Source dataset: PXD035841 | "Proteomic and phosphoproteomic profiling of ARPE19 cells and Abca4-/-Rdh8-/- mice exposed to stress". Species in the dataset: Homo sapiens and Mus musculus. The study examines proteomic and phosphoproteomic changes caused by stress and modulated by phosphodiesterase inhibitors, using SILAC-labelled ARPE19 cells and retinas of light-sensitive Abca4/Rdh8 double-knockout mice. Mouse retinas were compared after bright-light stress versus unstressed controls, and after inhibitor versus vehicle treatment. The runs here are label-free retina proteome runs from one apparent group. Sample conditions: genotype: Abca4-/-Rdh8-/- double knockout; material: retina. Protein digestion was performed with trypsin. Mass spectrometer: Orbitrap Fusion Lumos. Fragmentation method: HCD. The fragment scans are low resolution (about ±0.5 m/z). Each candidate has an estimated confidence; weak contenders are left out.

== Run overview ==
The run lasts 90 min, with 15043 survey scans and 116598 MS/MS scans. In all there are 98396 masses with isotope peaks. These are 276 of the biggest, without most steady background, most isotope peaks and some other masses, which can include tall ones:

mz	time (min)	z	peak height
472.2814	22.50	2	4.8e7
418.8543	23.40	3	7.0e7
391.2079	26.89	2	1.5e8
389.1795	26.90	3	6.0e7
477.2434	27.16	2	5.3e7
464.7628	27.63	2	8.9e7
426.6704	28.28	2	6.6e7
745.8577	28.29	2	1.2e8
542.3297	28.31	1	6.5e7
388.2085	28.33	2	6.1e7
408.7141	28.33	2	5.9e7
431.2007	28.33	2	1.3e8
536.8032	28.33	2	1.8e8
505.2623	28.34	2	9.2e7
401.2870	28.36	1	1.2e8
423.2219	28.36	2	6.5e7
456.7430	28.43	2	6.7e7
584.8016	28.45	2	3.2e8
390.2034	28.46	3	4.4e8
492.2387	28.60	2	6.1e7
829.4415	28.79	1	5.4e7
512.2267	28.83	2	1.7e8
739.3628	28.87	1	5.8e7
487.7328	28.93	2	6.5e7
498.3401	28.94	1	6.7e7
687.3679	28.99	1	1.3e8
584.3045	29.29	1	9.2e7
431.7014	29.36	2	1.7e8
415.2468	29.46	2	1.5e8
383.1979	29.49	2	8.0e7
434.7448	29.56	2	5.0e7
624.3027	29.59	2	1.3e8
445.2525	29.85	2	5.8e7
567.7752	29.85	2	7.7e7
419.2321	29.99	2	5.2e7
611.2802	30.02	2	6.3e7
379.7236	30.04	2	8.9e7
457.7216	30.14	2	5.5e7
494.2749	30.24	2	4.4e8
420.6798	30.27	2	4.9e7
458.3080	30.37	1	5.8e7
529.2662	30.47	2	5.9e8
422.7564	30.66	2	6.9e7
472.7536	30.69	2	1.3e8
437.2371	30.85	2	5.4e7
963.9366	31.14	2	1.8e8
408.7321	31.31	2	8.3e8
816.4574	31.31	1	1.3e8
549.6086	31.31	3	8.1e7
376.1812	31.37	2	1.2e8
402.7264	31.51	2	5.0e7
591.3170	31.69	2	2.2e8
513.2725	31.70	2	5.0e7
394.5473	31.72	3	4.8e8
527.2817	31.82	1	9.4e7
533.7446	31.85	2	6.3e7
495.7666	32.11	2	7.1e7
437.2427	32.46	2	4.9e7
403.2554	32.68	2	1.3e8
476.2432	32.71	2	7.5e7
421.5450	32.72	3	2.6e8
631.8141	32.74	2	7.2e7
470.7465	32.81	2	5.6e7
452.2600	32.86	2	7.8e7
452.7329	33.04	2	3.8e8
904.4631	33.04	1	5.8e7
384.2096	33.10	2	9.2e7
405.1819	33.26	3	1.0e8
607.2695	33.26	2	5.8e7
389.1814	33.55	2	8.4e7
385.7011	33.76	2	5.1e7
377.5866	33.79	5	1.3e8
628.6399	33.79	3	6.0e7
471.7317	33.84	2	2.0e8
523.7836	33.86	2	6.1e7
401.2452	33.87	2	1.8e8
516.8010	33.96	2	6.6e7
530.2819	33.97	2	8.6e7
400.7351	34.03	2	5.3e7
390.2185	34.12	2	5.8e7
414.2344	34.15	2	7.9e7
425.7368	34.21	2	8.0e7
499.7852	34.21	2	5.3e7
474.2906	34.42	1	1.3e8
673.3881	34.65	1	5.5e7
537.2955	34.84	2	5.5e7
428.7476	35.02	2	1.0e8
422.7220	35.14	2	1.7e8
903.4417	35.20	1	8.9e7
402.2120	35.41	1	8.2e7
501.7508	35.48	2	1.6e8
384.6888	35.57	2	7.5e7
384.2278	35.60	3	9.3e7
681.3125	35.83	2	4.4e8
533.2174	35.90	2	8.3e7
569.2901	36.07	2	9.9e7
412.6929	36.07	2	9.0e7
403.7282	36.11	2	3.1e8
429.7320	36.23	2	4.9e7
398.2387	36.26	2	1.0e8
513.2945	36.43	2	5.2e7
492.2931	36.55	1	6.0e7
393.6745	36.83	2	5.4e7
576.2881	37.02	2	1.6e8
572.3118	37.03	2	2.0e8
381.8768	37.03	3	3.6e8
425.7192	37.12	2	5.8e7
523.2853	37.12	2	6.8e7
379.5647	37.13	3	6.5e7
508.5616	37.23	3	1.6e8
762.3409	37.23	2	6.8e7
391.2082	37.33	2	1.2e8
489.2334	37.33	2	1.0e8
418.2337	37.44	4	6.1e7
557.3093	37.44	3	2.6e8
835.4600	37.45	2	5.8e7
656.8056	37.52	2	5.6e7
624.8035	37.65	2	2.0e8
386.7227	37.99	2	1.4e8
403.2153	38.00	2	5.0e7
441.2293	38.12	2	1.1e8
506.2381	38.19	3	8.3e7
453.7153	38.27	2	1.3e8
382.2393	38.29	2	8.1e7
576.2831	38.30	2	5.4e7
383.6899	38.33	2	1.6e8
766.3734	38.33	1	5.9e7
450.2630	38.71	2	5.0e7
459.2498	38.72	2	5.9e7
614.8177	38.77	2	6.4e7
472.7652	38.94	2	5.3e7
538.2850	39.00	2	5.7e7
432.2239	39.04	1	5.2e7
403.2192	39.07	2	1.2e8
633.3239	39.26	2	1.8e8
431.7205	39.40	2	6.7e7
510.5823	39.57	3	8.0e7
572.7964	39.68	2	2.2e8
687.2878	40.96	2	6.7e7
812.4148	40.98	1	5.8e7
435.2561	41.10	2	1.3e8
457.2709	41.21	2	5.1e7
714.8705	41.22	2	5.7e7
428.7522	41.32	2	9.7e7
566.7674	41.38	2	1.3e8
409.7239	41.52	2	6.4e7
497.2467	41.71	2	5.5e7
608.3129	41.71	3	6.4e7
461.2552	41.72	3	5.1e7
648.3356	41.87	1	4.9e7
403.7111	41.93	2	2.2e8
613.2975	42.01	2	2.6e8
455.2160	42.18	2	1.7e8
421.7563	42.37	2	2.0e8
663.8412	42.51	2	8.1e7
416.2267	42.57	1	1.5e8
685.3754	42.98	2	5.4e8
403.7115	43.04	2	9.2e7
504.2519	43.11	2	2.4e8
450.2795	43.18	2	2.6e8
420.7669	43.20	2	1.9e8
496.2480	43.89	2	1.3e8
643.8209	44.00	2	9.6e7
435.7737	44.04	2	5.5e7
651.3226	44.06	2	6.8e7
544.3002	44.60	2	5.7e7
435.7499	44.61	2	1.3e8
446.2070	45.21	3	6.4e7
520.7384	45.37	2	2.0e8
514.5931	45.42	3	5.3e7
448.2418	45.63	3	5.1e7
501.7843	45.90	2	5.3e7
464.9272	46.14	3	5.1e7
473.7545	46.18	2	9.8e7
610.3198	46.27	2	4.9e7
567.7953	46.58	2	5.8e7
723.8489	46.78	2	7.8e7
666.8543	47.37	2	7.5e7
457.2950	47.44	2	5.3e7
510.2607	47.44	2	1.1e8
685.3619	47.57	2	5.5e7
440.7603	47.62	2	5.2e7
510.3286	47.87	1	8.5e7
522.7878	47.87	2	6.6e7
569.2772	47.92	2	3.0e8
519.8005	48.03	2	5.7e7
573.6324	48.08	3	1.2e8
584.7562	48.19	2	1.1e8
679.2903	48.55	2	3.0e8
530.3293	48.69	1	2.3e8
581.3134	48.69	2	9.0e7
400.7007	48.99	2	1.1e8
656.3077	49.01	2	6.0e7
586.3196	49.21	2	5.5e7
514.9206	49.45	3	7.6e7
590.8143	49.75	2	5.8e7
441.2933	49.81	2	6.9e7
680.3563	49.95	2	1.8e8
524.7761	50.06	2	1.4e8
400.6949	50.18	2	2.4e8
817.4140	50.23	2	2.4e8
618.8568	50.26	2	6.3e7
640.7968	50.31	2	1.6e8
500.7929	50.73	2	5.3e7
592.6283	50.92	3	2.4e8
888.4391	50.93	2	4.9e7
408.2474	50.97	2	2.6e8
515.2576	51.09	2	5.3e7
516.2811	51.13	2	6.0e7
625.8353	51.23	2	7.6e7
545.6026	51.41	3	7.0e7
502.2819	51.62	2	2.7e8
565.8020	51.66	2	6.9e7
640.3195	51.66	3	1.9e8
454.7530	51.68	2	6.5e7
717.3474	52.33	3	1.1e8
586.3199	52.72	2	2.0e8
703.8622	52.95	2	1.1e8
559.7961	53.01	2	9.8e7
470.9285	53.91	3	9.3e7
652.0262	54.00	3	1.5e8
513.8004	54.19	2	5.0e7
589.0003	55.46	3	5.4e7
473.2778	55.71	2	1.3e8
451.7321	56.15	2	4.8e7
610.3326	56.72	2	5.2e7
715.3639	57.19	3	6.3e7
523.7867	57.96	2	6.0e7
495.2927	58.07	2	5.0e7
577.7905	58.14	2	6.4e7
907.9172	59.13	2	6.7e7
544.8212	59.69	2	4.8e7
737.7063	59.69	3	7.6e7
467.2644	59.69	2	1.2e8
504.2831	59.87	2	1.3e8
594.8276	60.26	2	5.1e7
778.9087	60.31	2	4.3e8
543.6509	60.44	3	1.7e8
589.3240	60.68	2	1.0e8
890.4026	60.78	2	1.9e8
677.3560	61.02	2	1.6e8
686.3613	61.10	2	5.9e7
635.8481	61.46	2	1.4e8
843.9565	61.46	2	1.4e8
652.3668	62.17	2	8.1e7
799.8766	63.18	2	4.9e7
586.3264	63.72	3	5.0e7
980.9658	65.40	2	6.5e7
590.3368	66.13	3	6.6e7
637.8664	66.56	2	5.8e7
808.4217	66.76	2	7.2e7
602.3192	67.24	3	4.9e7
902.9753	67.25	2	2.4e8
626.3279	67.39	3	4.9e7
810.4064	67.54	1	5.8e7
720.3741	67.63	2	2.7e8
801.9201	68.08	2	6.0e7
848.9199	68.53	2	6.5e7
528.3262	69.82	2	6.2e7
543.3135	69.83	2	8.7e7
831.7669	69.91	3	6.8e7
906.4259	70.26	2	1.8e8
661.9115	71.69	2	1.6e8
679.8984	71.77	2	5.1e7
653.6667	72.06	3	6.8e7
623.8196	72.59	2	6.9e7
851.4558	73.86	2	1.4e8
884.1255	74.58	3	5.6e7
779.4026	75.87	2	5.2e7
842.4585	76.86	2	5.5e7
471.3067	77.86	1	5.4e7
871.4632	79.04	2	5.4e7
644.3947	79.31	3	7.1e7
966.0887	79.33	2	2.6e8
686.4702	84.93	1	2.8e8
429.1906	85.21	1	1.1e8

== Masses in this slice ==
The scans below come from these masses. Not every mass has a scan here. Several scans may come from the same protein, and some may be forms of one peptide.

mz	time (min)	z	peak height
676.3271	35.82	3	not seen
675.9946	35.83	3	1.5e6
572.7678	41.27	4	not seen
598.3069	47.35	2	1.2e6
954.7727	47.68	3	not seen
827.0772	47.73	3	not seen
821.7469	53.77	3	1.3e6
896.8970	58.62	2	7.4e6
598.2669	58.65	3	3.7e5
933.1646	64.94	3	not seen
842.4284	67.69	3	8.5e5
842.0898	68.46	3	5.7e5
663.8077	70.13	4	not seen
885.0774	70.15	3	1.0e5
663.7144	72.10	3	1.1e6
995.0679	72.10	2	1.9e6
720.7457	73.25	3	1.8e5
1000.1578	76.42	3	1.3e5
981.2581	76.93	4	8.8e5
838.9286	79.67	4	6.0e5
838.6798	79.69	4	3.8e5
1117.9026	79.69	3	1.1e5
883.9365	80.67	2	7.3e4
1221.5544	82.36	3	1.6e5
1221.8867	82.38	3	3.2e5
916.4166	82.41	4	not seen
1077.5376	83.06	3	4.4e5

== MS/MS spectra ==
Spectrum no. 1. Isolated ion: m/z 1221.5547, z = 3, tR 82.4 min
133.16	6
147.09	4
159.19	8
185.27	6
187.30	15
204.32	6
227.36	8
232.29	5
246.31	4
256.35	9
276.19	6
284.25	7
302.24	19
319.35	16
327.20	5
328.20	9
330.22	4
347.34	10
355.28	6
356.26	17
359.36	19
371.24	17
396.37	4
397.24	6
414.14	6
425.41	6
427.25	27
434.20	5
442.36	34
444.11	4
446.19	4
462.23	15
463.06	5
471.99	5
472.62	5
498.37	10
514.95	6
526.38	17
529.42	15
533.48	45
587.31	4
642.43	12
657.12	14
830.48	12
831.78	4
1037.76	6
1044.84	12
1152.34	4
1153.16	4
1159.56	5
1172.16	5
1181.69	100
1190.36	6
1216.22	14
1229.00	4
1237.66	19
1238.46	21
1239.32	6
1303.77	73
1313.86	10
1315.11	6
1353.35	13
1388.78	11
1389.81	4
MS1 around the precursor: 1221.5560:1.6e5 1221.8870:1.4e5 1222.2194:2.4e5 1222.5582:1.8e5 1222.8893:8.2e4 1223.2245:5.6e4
Suggested sequence: DADC(+57.02)APEEAVMIGDDC(+57.02)RDDVDGAQNIGMLGILVK (confidence 0.99)
Protein: Haloacid dehalogenase-like hydrolase domain-containing protein 2 (Hdhd2, Q3UGR5)
Marked peaks: 533.48 b5, 1237.66 y23^2, 302.24 b3, 359.36 y3, 462.23 b4, 529.42 y5, 187.30 b2, 830.48 y8, 642.43 y6, 1313.86 y13, 159.19 a2, 284.25 b3-18, 1037.76 y19^2, 434.20 a4, 463.06 b4 iso1, 1172.16 y22-18^2, 147.09 y1, 246.31 y2, 444.11 b4-18

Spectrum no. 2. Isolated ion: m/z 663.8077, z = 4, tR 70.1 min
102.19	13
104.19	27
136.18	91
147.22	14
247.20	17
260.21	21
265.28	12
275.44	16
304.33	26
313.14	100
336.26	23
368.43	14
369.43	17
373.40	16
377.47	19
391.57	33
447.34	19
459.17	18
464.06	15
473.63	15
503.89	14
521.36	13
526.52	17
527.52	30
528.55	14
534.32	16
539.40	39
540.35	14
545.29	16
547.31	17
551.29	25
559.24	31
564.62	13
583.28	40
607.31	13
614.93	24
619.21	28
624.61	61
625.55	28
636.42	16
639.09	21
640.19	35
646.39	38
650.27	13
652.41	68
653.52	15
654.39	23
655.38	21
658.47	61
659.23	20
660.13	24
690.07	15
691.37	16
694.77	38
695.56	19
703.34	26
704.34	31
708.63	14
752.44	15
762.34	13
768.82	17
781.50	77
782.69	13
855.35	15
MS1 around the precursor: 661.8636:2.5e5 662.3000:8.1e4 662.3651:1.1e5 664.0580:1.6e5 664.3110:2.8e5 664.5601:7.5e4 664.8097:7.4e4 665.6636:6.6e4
Suggested sequence: MVHNGIEYGDMQLIC(+57.02)EAYHLMK (confidence 0.99)
Protein: 6-phosphogluconate dehydrogenase, decarboxylating (Pgd, Q9DCD0)
Marked peaks: 136.18 immonium Y, 781.50 b7, 652.41 b6, 624.61 b11^2, 539.40 b5, 391.57 y3 or b7^2, 559.24 b10^2, 104.19 immonium M, 526.52 y8^2, 691.37 y5, 855.35 y14^2, 653.52 b6 iso1, 147.22 y1, 368.43 b3, 540.35 b5 iso1, 782.69 b7 iso1, 762.34 y6, 521.36 b5-18

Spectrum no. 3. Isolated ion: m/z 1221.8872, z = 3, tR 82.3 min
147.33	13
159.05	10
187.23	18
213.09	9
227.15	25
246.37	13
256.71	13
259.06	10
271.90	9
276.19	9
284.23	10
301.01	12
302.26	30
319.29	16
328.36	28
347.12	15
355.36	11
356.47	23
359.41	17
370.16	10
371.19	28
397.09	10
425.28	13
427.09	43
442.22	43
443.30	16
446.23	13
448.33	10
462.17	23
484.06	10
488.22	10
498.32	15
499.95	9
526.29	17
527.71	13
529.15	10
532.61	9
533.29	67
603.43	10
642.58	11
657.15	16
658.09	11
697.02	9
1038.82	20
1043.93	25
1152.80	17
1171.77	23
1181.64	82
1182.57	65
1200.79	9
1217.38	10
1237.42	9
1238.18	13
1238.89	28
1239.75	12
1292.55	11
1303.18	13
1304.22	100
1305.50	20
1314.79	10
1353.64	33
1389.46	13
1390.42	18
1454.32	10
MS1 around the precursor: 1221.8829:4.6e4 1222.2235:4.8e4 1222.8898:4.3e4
Suggested sequence: DADC(+57.02)APEEAVMIGDDC(+57.02)RDDVDGAQN(+0.98)IGMLGILVK (confidence 0.45); DADC(+57.02)APEEAVMIGDDC(+57.02)RDDVDGAQ(+0.98)NIGMLGILVK (confidence 0.40); other (confidence 0.15)
Too few site-determining ions to place the modification firmly.
Protein: Haloacid dehalogenase-like hydrolase domain-containing protein 2 (Hdhd2, Q3UGR5)
Marked peaks, assuming the first: 1181.64 y22^2, 533.29 b5, 1353.64 y25^2, 302.26 b3, 462.17 b4, 187.23 b2, 359.41 y3, 1238.18 y23^2, 246.37 y2, 147.33 y1, 642.58 y6, 284.23 b3-18, 1314.79 y13

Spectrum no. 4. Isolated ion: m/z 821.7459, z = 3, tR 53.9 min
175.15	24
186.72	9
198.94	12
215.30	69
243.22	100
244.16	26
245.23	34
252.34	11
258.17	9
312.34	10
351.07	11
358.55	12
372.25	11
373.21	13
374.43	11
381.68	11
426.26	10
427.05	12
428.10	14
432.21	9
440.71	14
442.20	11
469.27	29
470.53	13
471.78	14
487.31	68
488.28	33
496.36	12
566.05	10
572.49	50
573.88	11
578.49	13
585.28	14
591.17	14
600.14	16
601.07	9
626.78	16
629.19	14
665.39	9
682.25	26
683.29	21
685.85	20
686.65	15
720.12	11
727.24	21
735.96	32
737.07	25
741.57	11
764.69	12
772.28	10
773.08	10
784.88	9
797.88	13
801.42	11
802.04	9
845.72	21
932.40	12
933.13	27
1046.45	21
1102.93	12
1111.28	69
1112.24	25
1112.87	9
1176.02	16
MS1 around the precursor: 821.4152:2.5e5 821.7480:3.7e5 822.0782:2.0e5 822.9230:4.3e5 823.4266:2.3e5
Suggested sequence: LEEDISSSMTN(+0.98)STAASRPPVTLR (confidence 0.60); LEEDISSSMTNSTAASRPPVTLR at M+1 (confidence 0.20); other (confidence 0.20)
Protein: Poly(rC)-binding protein 2 (Pcbp2, Q61990), if the peptide is right
Marked peaks, assuming the first: 243.22 b2, 1111.28 y21^2, 215.30 a2, 487.31 b4, 469.27 b4-18, 682.25 y6, 175.15 y1, 845.72 y16^2, 1046.45 y20^2, 685.85 y13^2, 600.14 b5, 1176.02 y22^2, 585.28 y5, 932.40 y18^2, 372.25 b3 or y3-17, 802.04 y15^2, 665.39 y6-17

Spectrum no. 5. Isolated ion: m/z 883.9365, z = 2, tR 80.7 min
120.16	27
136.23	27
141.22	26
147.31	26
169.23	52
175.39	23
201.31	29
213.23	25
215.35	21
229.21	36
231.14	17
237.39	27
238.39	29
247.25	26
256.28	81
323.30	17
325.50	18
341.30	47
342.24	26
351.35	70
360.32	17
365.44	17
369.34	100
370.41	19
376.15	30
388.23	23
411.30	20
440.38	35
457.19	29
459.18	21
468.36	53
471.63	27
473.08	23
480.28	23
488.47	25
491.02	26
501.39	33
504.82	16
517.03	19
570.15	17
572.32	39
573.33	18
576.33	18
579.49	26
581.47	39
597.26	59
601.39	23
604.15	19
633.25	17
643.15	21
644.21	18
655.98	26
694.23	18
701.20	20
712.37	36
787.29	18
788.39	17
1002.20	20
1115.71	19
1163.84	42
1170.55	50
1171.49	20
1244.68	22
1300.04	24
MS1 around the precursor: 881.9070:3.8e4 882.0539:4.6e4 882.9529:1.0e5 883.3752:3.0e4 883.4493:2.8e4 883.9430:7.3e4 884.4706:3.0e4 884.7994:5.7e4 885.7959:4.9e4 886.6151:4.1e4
Suggested sequence: PASLVEPDFVMTDFAK (confidence 0.99)
Protein: Ubiquitin-like modifier-activating enzyme 1 (Uba1, Q02053)
Marked peaks: 369.34 b4, 256.28 b3, 351.35 b4-18, 597.26 b6, 468.36 b5, 169.23 b2, 1170.55 y10, 341.30 a4, 581.47 y5, 712.37 y6, 440.38 a5, 238.39 b3-18, 201.31 y2-17, 120.16 immonium F, 579.49 b6-18, 147.31 y1, 141.22 a2, 480.28 y4, 1171.49 y10 iso1, 370.41 b4 iso1, 694.23 b7 or y6-18, 365.44 y3

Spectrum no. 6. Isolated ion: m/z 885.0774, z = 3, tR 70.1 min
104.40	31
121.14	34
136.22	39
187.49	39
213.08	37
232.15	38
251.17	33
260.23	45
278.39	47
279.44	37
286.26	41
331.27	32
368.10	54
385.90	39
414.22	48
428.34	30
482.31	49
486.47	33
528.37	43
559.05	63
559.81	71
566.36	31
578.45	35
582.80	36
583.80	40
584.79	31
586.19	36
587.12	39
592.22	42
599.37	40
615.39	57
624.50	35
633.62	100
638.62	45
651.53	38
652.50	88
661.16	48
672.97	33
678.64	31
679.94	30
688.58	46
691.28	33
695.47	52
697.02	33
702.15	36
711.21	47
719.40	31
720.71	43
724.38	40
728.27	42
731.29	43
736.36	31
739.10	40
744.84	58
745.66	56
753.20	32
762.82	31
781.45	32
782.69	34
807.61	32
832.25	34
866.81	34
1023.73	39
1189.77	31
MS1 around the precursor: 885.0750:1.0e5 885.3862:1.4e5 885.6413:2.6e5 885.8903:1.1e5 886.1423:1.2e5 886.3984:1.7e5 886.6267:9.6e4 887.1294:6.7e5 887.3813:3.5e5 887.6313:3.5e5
Suggested sequence: MVHNGIEYGDMQLIC(+57.02)EAYHLMK at M+1 (confidence 0.90)
Protein: 6-phosphogluconate dehydrogenase, decarboxylating (Pgd, Q9DCD0)
Marked peaks: 652.50 b6, 559.05 b10^2, 744.84 b13^2, 482.31 b4, 278.39 y2, 688.58 b12^2, 260.23 y2-18, 528.37 y4, 136.22 immonium Y, 624.50 b11^2, 691.28 y5, 781.45 b7

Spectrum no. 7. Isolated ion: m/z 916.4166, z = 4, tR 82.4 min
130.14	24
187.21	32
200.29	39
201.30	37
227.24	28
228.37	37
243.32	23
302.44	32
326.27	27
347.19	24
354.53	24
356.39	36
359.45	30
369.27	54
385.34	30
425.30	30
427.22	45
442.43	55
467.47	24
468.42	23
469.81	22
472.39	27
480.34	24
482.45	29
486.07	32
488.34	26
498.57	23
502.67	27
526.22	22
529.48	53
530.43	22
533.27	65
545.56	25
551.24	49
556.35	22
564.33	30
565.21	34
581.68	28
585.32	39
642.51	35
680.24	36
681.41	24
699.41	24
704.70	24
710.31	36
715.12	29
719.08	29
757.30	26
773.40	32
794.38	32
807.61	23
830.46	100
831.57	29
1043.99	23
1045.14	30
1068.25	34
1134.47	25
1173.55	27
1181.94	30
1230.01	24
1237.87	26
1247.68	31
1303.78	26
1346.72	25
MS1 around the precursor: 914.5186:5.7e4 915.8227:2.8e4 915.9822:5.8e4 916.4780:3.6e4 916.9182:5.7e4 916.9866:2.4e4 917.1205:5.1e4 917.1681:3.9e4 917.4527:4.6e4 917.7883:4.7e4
The same neutral mass as scan 1, at another charge and at about the same time. Recurring here: that scan's b2, b5, y3, y5, y6, y8 and y23^2.
Suggested sequence: DADC(+57.02)APEEAVMIGDDC(+57.02)RDDVDGAQNIGMLGILVK (confidence 0.90)
Protein: Haloacid dehalogenase-like hydrolase domain-containing protein 2 (Hdhd2, Q3UGR5)
Marked peaks: 830.46 y8, 533.27 b5, 529.48 y5, 228.37 y2-18, 642.51 y6, 1068.25 y30^3 or b19^2, 773.40 y7, 187.21 b2, 359.45 y3, 715.12 y14^2, 831.57 y8 iso1, 472.39 y4, 1237.87 y23^2, 130.14 y1-17, 480.34 b9^2, 530.43 y5 iso1

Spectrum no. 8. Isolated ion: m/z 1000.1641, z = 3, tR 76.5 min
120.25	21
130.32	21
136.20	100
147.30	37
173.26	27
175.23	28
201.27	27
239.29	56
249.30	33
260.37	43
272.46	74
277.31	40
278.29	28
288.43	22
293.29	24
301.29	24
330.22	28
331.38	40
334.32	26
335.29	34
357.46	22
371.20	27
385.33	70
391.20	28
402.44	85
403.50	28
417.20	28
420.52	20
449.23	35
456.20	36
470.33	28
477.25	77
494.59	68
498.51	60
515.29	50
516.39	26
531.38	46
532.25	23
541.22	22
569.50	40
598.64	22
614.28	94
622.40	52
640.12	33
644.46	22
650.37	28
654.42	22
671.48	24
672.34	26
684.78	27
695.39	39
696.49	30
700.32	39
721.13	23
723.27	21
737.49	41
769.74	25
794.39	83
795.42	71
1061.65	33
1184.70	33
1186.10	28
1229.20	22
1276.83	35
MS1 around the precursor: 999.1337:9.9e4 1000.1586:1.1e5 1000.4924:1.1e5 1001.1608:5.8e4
Suggested sequence: THYIVGYNLPSYEYLYNLGDQYALK at M+1 (confidence 0.90)
Protein: Dolichyl-diphosphooligosaccharide--protein glycosyltransferase subunit 1 (Rpn1, Q91YQ5)
Marked peaks: 136.20 immonium Y, 614.28 b5, 402.44 b3, 794.39 y7, 494.59 y4, 239.29 b2, 622.40 y5, 515.29 b4, 531.38 b9^2, 260.37 y2, 737.49 y6, 331.38 y3, 147.30 y1, 1184.70 y10, 1061.65 b9, 403.50 b3 iso1, 769.74 b13^2, 671.48 b6, 130.32 y1-17, 120.25 b2^2

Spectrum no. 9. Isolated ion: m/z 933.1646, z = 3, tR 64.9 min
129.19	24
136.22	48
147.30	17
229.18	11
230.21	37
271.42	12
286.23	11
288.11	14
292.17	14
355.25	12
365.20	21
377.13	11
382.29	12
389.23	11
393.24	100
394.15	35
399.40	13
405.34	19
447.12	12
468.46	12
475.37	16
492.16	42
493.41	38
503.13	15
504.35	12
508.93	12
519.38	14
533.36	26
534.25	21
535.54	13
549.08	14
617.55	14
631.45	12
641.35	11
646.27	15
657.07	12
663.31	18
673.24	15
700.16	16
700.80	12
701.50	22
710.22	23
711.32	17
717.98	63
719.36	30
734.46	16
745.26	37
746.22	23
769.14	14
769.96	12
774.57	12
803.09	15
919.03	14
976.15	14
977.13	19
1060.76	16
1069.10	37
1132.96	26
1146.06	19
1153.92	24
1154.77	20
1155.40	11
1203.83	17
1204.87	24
Suggested sequence: NDYVK(+43.01)ALPGHLKPFETLLSQNQGGK (confidence 0.90)
Protein: Glutathione S-transferase P 1 (Gstp1, P19157) (or a close relative)
Marked peaks: 393.24 b3, 136.22 immonium Y, 492.16 b4, 230.21 b2, 394.15 b3 iso1, 1153.92 y21^2, 129.19 y1-18, 710.22 y13^2, 365.20 a3, 663.31 b5, 147.30 y1, 734.46 b6, 503.13 y5, 646.27 b5-17, 976.15 y18^2, 631.45 y6, 389.23 y4

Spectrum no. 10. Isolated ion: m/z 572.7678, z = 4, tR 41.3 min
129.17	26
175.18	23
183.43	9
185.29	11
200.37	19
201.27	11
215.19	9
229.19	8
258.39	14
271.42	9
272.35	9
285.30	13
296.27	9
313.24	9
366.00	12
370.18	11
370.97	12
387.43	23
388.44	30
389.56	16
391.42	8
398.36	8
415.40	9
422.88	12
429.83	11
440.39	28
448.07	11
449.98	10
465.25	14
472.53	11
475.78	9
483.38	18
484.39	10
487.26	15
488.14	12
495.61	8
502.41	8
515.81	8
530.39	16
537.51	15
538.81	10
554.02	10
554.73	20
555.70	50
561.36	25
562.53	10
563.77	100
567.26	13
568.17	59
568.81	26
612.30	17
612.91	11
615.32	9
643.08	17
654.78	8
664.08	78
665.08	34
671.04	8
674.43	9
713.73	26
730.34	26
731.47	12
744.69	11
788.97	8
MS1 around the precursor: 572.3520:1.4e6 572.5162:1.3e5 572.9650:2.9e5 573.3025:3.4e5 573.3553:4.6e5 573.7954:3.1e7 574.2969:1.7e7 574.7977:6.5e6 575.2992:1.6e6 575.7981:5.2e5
Suggested sequence: unidentified

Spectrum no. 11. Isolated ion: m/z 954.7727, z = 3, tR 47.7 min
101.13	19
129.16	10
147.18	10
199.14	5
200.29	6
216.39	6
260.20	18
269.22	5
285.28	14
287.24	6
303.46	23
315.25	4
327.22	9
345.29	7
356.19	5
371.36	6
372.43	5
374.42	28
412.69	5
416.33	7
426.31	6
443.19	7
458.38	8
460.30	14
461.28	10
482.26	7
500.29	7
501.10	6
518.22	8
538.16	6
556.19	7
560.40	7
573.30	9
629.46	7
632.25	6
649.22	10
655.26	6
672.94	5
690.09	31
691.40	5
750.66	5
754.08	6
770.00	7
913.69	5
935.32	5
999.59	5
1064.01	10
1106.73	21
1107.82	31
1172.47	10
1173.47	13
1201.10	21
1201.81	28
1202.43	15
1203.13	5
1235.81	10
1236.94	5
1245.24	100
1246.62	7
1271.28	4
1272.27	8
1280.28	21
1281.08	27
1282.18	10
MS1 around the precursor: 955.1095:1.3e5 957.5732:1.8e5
Suggested sequence: SSQASGMSEQASATC(+57.02)PPRDPEQVAELK at M+1 (confidence 0.50); SSQASGMSEQ(+0.98)ASATC(+57.02)PPRDPEQVAELK (confidence 0.35); other (confidence 0.15)
Protein: General vesicular transport factor p115 (Uso1, Q9Z1Z0)
Marked peaks, assuming the first: 690.09 y12^2, 374.42 b4, 1201.81 b23^2, 1280.28 y24^2, 1201.10 y22^2, 260.20 y2, 285.28 b3-18, 460.30 y4, 1172.47 y21^2, 649.22 b7, 129.16 y1-18, 1064.01 y19^2, 147.18 y1, 1235.81 y23-18^2, 518.22 b6, 770.00 y13^2, 500.29 b6-18, 632.25 b7-17, 371.36 y3-18, 913.69 y8, 356.19 b4-18, 935.32 y17^2, 1271.28 y24-18^2

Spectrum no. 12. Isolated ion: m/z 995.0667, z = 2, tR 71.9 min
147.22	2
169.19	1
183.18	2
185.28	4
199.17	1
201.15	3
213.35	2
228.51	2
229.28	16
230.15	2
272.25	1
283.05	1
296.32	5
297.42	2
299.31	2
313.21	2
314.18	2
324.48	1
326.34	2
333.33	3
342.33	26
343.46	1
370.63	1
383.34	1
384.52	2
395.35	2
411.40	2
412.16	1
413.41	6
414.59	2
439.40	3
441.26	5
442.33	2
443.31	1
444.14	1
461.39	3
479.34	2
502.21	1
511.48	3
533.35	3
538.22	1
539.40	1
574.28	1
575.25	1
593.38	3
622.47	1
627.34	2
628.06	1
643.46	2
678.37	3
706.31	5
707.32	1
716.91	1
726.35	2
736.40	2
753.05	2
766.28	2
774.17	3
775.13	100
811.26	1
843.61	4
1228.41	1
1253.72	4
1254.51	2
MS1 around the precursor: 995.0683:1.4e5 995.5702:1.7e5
Suggested sequence: VELVPPTPAEIPTAIQSVK (confidence 0.99)
Protein: ATP synthase F(0) complex subunit g, mitochondrial (Atp5mg, Q9CPQ8)
Marked peaks: 775.13 y15^2, 342.33 b3, 229.28 b2 or y2-17, 413.41 a4, 441.26 b4, 1253.72 y12, 843.61 y8, 201.15 a2, 461.39 y4, 333.33 y3, 736.40 b7, 442.33 b4 iso1

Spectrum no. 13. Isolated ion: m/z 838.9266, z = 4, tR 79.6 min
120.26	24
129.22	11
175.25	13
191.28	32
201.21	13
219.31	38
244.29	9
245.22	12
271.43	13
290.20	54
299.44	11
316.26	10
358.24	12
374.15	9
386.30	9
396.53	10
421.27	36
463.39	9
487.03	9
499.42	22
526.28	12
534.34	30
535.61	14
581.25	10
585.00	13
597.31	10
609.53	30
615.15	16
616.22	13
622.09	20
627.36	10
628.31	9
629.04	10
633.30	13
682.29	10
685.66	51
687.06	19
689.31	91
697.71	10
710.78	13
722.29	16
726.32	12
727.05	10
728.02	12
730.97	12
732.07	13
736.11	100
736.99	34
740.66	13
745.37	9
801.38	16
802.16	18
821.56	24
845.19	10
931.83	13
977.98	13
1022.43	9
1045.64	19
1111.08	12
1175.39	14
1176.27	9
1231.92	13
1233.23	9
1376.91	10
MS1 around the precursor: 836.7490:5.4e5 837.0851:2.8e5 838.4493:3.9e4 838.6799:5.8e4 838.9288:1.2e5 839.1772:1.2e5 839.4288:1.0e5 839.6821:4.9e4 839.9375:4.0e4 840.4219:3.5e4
Suggested sequence: AFAMIIDKLEEDISSSMTNSTAASRPPVTLR at M+1 (confidence 0.65); AFAMIIDKLEEDISSSMTN(+0.98)STAASRPPVTLR (confidence 0.15); other (confidence 0.20)
Protein: Poly(rC)-binding protein 2 (Pcbp2, Q61990), if the peptide is right
Marked peaks, assuming the first: 736.11 y14^2, 689.31 b12^2, 290.20 b3, 685.66 y13^2, 219.31 b2, 421.27 b4, 191.28 a2, 534.34 b5, 120.26 immonium F, 821.56 y7-17 or y23^3, 801.38 y15^2, 1175.39 y22^2, 175.25 y1, 201.21 b2-18, 1231.92 y23^2, 585.00 y11^2, 845.19 y16^2, 1376.91 b12, 682.29 y6, 1022.43 b29^3, 745.37 b13^2 or b7-17, 463.39 y8^2

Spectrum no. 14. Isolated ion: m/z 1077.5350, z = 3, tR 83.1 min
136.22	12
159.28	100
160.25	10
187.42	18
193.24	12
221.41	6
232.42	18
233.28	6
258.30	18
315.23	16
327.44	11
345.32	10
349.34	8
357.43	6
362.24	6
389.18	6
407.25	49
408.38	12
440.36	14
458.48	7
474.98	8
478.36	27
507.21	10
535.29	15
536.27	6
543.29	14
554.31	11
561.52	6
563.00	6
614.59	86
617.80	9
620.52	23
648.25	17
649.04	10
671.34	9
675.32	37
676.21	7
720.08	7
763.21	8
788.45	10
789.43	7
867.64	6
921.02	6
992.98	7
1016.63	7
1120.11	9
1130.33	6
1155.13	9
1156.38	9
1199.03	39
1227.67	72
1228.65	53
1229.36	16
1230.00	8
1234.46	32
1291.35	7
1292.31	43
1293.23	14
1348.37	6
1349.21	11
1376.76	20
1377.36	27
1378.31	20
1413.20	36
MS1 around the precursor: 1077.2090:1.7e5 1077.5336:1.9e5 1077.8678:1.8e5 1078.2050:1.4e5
Suggested sequence: GYWAGLDASAQ(+0.98)TTSHELTIPNDLIGC(+57.02)IIGR (confidence 0.45); GYWAGLDASAQTTSHELTIPN(+0.98)DLIGC(+57.02)IIGR (confidence 0.35); GYWAGLDASAQTTSHELTIPNDLIGC(+57.02)IIGR at M+1 (confidence 0.10)
Protein: Poly(rC)-binding protein 2 (Pcbp2, Q61990)
Marked peaks, assuming the first: 159.28 immonium W, 614.59 y11^2, 1227.67 y11, 1228.65 y11 iso1, 407.25 b3, 1292.31 y24^2, 1199.03 y22^2, 675.32 y6, 1413.20 y27^2, 1234.46 y23^2, 1377.36 y26^2, 478.36 b4, 232.42 y2, 648.25 b6, 535.29 b5, 440.36 y4-18, 193.24 a2, 136.22 immonium Y, 408.38 b3 iso1, 345.32 y3, 507.21 a5, 788.45 y7, 1120.11 y20^2, 763.21 b7, 1016.63 y9, 676.21 y6 iso1, 458.48 y4, 536.27 b5 iso1, 561.52 b11^2, 389.18 b3-18

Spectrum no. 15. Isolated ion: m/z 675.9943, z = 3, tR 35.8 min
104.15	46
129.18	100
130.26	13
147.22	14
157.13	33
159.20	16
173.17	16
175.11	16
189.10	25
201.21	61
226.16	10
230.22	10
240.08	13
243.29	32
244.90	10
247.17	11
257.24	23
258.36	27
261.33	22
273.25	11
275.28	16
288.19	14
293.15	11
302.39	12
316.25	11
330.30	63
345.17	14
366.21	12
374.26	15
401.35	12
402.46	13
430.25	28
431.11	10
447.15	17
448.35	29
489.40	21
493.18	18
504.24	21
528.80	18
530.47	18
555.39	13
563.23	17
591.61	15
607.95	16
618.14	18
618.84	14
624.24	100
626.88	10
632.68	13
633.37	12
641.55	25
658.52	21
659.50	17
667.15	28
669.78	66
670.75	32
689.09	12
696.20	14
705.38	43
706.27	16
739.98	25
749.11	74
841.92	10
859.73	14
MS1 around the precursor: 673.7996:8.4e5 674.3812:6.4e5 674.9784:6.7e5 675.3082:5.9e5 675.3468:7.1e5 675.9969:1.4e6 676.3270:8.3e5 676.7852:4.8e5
Suggested sequence: GVMGGQSAGPQHTEAETIQK (confidence 0.99)
Protein: General vesicular transport factor p115 (Uso1, Q9Z1Z0)
Marked peaks: 624.24 y18^3, 129.18 a2 or y1-18, 749.11 y14^2, 669.78 y12^2 or b14^2, 104.15 immonium M, 157.13 b2, 641.55 y11^2, 489.40 y4, 275.28 y2, 288.19 b3, 345.17 b4, 147.22 y1

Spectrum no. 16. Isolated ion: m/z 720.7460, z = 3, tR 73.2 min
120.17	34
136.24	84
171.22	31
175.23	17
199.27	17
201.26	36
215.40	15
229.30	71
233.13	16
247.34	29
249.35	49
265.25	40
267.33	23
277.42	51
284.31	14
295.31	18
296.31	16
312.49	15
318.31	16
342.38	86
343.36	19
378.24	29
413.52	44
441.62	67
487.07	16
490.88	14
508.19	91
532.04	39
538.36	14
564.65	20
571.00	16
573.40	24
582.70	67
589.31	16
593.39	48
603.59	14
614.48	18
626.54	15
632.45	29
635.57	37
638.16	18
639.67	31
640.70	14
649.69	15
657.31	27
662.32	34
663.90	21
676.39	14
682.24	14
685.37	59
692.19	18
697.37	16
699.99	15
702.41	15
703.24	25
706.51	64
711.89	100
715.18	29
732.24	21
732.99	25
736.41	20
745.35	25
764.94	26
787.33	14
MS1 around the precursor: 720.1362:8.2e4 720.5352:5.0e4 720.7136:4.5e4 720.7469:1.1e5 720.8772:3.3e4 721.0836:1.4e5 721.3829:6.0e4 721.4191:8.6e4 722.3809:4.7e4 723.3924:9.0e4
Suggested sequence: VELVPPTPAEIPTAIQSVKK(+43.01) (confidence 0.55); VELVPPTPAEIPTAIQSVK(+43.01)K (confidence 0.30)
Too few site-determining ions to place the modification firmly.
Protein: ATP synthase F(0) complex subunit g, mitochondrial (Atp5mg, Q9CPQ8)
Marked peaks, assuming the first: 342.38 b3, 229.30 b2, 635.57 b6, 201.26 a2, 632.45 y5, 715.18 prec-18^3, 564.65 y10^2, 614.48 y5-18, 318.31 y2

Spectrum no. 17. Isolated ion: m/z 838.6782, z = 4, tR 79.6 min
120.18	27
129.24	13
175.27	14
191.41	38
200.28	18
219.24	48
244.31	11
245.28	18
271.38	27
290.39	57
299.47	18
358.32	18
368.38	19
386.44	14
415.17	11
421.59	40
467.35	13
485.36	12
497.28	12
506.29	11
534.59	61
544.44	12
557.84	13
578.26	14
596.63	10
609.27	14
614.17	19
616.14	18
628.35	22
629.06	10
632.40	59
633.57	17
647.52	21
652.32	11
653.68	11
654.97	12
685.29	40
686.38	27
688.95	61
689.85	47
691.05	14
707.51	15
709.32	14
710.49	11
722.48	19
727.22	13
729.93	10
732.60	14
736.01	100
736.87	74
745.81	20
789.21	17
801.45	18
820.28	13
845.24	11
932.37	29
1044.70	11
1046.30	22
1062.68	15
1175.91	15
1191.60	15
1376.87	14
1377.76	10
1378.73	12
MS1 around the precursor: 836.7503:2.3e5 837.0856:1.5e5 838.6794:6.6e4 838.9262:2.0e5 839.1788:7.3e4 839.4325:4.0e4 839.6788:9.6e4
Suggested sequence: AFAMIIDKLEEDISSSMTNSTAASRPPVTLR (confidence 0.99)
Protein: Poly(rC)-binding protein 2 (Pcbp2, Q61990)
Marked peaks: 736.01 y14^2, 688.95 b12^2, 534.59 b5 or y10^2, 290.39 b3, 219.24 b2, 421.59 b4, 191.41 a2, 932.37 y18^2, 271.38 y2-17, 120.18 immonium F, 1046.30 y20^2, 647.52 b6, 745.81 b13^2, 789.21 b14^2, 1376.87 b12, 175.27 y1, 845.24 y16^2, 1377.76 b12 iso1

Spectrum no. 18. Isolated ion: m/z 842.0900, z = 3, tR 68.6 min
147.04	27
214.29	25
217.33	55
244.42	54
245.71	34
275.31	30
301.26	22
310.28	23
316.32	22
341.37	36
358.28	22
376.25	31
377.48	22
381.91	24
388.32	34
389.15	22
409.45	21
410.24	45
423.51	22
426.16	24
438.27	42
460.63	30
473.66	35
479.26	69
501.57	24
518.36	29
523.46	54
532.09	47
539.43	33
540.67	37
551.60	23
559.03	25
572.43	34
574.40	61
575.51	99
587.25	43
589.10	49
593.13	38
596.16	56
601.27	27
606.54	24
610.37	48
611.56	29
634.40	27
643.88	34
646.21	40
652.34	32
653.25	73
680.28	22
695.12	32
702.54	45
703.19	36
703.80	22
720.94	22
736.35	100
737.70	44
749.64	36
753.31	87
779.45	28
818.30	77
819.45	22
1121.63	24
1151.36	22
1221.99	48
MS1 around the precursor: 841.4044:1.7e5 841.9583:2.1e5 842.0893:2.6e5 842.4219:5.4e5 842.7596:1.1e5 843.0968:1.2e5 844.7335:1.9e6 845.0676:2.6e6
Suggested sequence: QLLHNFPPDQLTSSGAPFWSGPK (confidence 0.99)
Protein: Ubiquitin-like modifier-activating enzyme 1 (Uba1, Q02053)
Marked peaks: 753.31 b6, 818.30 y7 or b15^2, 574.40 y5, 596.16 b10^2, 244.42 y2, 532.09 b9^2, 703.19 b12^2, 388.32 y4, 652.34 b11^2, 147.04 y1, 214.29 a2, 606.54 b5, 426.16 b7^2, 301.26 y3

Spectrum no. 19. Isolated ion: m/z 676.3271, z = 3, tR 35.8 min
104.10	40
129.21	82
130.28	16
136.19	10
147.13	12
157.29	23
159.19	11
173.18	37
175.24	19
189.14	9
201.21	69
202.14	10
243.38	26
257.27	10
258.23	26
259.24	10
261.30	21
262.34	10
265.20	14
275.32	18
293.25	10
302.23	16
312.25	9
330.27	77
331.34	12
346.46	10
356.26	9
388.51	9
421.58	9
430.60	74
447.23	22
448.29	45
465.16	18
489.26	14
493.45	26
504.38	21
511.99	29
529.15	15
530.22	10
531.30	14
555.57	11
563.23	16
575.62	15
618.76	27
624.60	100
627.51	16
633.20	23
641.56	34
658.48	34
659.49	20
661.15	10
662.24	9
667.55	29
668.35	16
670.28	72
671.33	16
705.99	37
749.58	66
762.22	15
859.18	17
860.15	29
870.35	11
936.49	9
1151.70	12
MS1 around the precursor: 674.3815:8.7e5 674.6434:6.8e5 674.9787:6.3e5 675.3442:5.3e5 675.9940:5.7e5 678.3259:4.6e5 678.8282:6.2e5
Against scan 15, the neutral mass is about 1.00 Da heavier. Shared peaks include that scan's b2, y1, y2, y4, y11^2, y14^2 and y18^3.
Suggested sequence: GVMGGQSAGPQ(+0.98)HTEAETIQK (confidence 0.60); GVMGGQSAGPQHTEAETIQK at M+1 (confidence 0.30); other (confidence 0.10)
Deamidation and a 13C precursor both add about 1 Da.
Protein: General vesicular transport factor p115 (Uso1, Q9Z1Z0)
Marked peaks, assuming the first: 624.60 y18^3, 129.21 a2 or y1-18, 749.58 y14^2, 104.10 immonium M, 705.99 y13^2, 173.18 b4^2, 641.56 y11^2, 258.23 y2-17, 157.29 b2, 275.32 y2, 489.26 y4, 147.13 y1, 870.35 y17^2, 421.58 b10^2

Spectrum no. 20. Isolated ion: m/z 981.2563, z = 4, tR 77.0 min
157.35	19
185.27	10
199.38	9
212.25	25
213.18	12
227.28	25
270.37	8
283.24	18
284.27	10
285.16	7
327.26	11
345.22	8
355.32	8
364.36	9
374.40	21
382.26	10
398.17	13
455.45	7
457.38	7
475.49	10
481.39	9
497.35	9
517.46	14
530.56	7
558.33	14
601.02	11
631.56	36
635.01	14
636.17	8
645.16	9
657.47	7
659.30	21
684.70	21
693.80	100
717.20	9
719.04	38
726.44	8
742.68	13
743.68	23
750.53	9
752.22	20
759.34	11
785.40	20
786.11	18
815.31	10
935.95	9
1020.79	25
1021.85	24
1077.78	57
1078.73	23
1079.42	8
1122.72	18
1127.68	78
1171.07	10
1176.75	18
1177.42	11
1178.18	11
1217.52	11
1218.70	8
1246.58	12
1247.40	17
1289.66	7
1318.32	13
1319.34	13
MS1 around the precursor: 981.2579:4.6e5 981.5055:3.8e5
Suggested sequence: ALPEFTGVQTQDPNAVVIGLAPEHFHYQLLNQAFR at M+1 (confidence 0.50); ALPEFTGVQTQDPN(+0.98)AVVIGLAPEHFHYQLLNQAFR (confidence 0.20); other (confidence 0.30)
Protein: Haloacid dehalogenase-like hydrolase domain-containing protein 2 (Hdhd2, Q3UGR5), if the peptide is right
Marked peaks, assuming the first: 1077.78 y18^2, 719.04 y18^3 or y11^2, 659.30 b6, 1176.75 y20^2, 558.33 b5, 1246.58 y33^3, 185.27 b2, 815.31 b8, 1171.07 y31^3 or b32-18^3, 935.95 y15^2, 1289.66 y10

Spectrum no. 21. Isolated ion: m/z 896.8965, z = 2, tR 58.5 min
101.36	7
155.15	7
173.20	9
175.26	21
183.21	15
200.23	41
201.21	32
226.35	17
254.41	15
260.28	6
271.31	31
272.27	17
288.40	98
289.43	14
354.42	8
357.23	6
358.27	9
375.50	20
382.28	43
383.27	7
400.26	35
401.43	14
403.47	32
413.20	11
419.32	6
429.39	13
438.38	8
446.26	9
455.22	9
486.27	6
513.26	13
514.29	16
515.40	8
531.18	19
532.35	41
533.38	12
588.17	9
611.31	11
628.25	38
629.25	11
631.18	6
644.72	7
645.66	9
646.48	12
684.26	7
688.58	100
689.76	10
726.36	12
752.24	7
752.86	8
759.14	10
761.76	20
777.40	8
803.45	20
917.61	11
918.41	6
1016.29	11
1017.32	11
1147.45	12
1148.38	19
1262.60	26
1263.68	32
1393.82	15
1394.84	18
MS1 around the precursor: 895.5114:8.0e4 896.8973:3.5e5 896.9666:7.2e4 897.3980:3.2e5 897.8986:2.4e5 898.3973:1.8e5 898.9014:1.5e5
Suggested sequence: EAAQMDMVNDGVEDLR (confidence 0.99)
Protein: Glutathione S-transferase P 1 (Gstp1, P19157)
Marked peaks: 688.58 y6, 288.40 y2, 382.28 b4-18, 532.35 y4, 628.25 b6-18, 400.26 b4, 403.47 y3, 271.31 y2-17, 1262.60 y11, 175.26 y1, 761.76 y13^2, 803.45 y7, 531.18 b5, 514.29 b5-17, 183.21 b2-18, 1393.82 y12, 254.41 b3-18, 513.26 b5-18, 646.48 b6, 1147.45 y10, 533.38 y4 iso1, 917.61 y8, 689.76 y6 iso1, 173.20 a2, 777.40 b7, 918.41 y8 iso1

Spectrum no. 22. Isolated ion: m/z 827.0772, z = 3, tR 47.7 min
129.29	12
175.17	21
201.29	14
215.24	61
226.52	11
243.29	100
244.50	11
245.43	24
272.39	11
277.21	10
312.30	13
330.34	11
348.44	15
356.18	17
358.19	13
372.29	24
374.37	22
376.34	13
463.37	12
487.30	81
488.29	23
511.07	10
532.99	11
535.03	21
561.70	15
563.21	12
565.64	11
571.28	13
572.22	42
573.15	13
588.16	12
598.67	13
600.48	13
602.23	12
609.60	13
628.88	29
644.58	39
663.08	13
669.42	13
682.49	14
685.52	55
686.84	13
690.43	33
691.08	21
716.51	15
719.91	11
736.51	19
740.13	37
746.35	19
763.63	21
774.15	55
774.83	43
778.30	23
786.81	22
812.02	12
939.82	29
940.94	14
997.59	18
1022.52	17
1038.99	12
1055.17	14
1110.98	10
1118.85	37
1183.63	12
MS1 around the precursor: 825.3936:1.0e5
Suggested sequence: LEEDISSSM(+15.99)TNSTAASRPPVTLR at M+1 (confidence 0.80); LEEDISSSM(+15.99)TN(+0.98)STAASRPPVTLR (confidence 0.05); other (confidence 0.15)
Protein: Poly(rC)-binding protein 2 (Pcbp2, Q61990)
Marked peaks, assuming the first: 243.29 b2, 487.30 b4, 215.24 a2, 685.52 y13^2, 1118.85 y21^2, 372.29 b3, 175.17 y1, 746.35 y21^3 or a7, 682.49 y6, 669.42 b6-18, 600.48 b5, 463.37 y8^2, 812.02 b16-18^2

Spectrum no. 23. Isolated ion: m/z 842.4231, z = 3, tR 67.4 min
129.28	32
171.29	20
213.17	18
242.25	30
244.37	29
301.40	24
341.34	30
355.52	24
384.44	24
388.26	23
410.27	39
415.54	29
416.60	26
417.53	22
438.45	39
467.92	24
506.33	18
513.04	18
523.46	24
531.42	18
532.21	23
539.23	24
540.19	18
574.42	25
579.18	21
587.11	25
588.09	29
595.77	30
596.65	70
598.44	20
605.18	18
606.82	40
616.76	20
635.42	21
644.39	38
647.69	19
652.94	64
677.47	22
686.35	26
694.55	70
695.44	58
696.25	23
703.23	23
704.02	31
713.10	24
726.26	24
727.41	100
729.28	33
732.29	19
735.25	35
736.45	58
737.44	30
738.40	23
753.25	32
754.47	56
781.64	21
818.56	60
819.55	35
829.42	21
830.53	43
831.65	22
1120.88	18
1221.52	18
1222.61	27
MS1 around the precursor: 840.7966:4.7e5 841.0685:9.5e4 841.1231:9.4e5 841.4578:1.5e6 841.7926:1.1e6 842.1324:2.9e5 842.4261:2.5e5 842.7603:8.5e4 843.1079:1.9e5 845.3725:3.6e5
Suggested sequence: Q(+0.98)LLHNFPPDQLTSSGAPFWSGPK (confidence 0.45); QLLHN(+0.98)FPPDQLTSSGAPFWSGPK (confidence 0.40); QLLHNFPPDQ(+0.98)LTSSGAPFWSGPK (confidence 0.05)
Too few site-determining ions to place the modification firmly.
Protein: Ubiquitin-like modifier-activating enzyme 1 (Uba1, Q02053)
Marked peaks, assuming the first: 596.65 b10^2, 694.55 b12-18^2, 652.94 b11^2, 818.56 y7, 736.45 b6-18, 754.47 b6, 819.55 y7 iso1, 129.28 y1-18, 737.44 b6-18 iso1, 244.37 y2, 574.42 y5, 301.40 y3, 388.26 y4, 781.64 b14-18^2, 732.29 y14^2, 1221.52 y12

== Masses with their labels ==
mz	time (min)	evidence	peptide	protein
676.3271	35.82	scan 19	GVMGGQSAGPQ(+0.98)HTEAETIQK (uncertain)	Uso1
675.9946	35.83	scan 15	GVMGGQSAGPQHTEAETIQK	Uso1
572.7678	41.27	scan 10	no label	-
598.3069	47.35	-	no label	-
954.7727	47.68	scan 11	SSQASGMSEQASATC(+57.02)PPRDPEQVAELK at M+1 (modification uncertain)	Uso1
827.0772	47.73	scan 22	LEEDISSSM(+15.99)TNSTAASRPPVTLR at M+1 (modification uncertain)	Pcbp2
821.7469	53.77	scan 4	LEEDISSSMTN(+0.98)STAASRPPVTLR (uncertain)	Pcbp2, if the peptide is right
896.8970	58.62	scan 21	EAAQMDMVNDGVEDLR	Gstp1
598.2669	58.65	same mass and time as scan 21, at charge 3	EAAQMDMVNDGVEDLR	Gstp1
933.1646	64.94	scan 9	NDYVK(+43.01)ALPGHLKPFETLLSQNQGGK	Gstp1 (or a close relative)
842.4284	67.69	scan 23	Q(+0.98)LLHNFPPDQLTSSGAPFWSGPK (site uncertain)	Uba1
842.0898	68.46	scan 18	QLLHNFPPDQLTSSGAPFWSGPK	Uba1
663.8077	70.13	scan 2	MVHNGIEYGDMQLIC(+57.02)EAYHLMK	Pgd
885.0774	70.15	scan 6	MVHNGIEYGDMQLIC(+57.02)EAYHLMK at M+1	Pgd
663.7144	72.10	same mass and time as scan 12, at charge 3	VELVPPTPAEIPTAIQSVK	Atp5mg
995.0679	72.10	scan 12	VELVPPTPAEIPTAIQSVK	Atp5mg
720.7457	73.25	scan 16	VELVPPTPAEIPTAIQSVKK(+43.01) (site uncertain)	Atp5mg
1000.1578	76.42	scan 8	THYIVGYNLPSYEYLYNLGDQYALK at M+1	Rpn1
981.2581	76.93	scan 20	ALPEFTGVQTQDPNAVVIGLAPEHFHYQLLNQAFR at M+1 (only a guess)	Hdhd2, if the peptide is right
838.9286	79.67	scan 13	AFAMIIDKLEEDISSSMTNSTAASRPPVTLR at M+1 (uncertain)	Pcbp2, if the peptide is right
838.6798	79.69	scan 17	AFAMIIDKLEEDISSSMTNSTAASRPPVTLR	Pcbp2
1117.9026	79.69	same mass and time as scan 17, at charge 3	AFAMIIDKLEEDISSSMTNSTAASRPPVTLR	Pcbp2
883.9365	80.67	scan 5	PASLVEPDFVMTDFAK	Uba1
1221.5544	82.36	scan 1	DADC(+57.02)APEEAVMIGDDC(+57.02)RDDVDGAQNIGMLGILVK	Hdhd2
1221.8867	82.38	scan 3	DADC(+57.02)APEEAVMIGDDC(+57.02)RDDVDGAQN(+0.98)IGMLGILVK (site uncertain)	Hdhd2
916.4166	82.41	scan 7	DADC(+57.02)APEEAVMIGDDC(+57.02)RDDVDGAQNIGMLGILVK	Hdhd2
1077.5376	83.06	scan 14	GYWAGLDASAQ(+0.98)TTSHELTIPNDLIGC(+57.02)IIGR (modification uncertain)	Pcbp2

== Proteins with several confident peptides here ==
- Scans 5, 18 and 23: 2 peptides of Ubiquitin-like modifier-activating enzyme 1 (Uba1, Q02053). These scans cover residues 307-322 and 724-746 of its 1058 residues.
- Scans 9 and 21: 2 peptides of Glutathione S-transferase P 1 (Gstp1, P19157). These scans cover residues 86-101 and 117-141 of its 210 residues. 1 of the peptides could also come from a close relative.
- Scans 11, 15 and 19: 2 peptides of General vesicular transport factor p115 (Uso1, Q9Z1Z0). These scans cover residues 6-25 and 765-791 of its 959 residues.
- Scans 12 and 16: 2 peptides of ATP synthase F(0) complex subunit g, mitochondrial (Atp5mg, Q9CPQ8). These scans cover residues 36-55 of its 103 residues.
- Scans 14, 17 and 22: 3 peptides of Poly(rC)-binding protein 2 (Pcbp2, Q61990). These scans cover residues 71-101 and 273-302 of its 362 residues. Scans 4 and 13 may belong here too.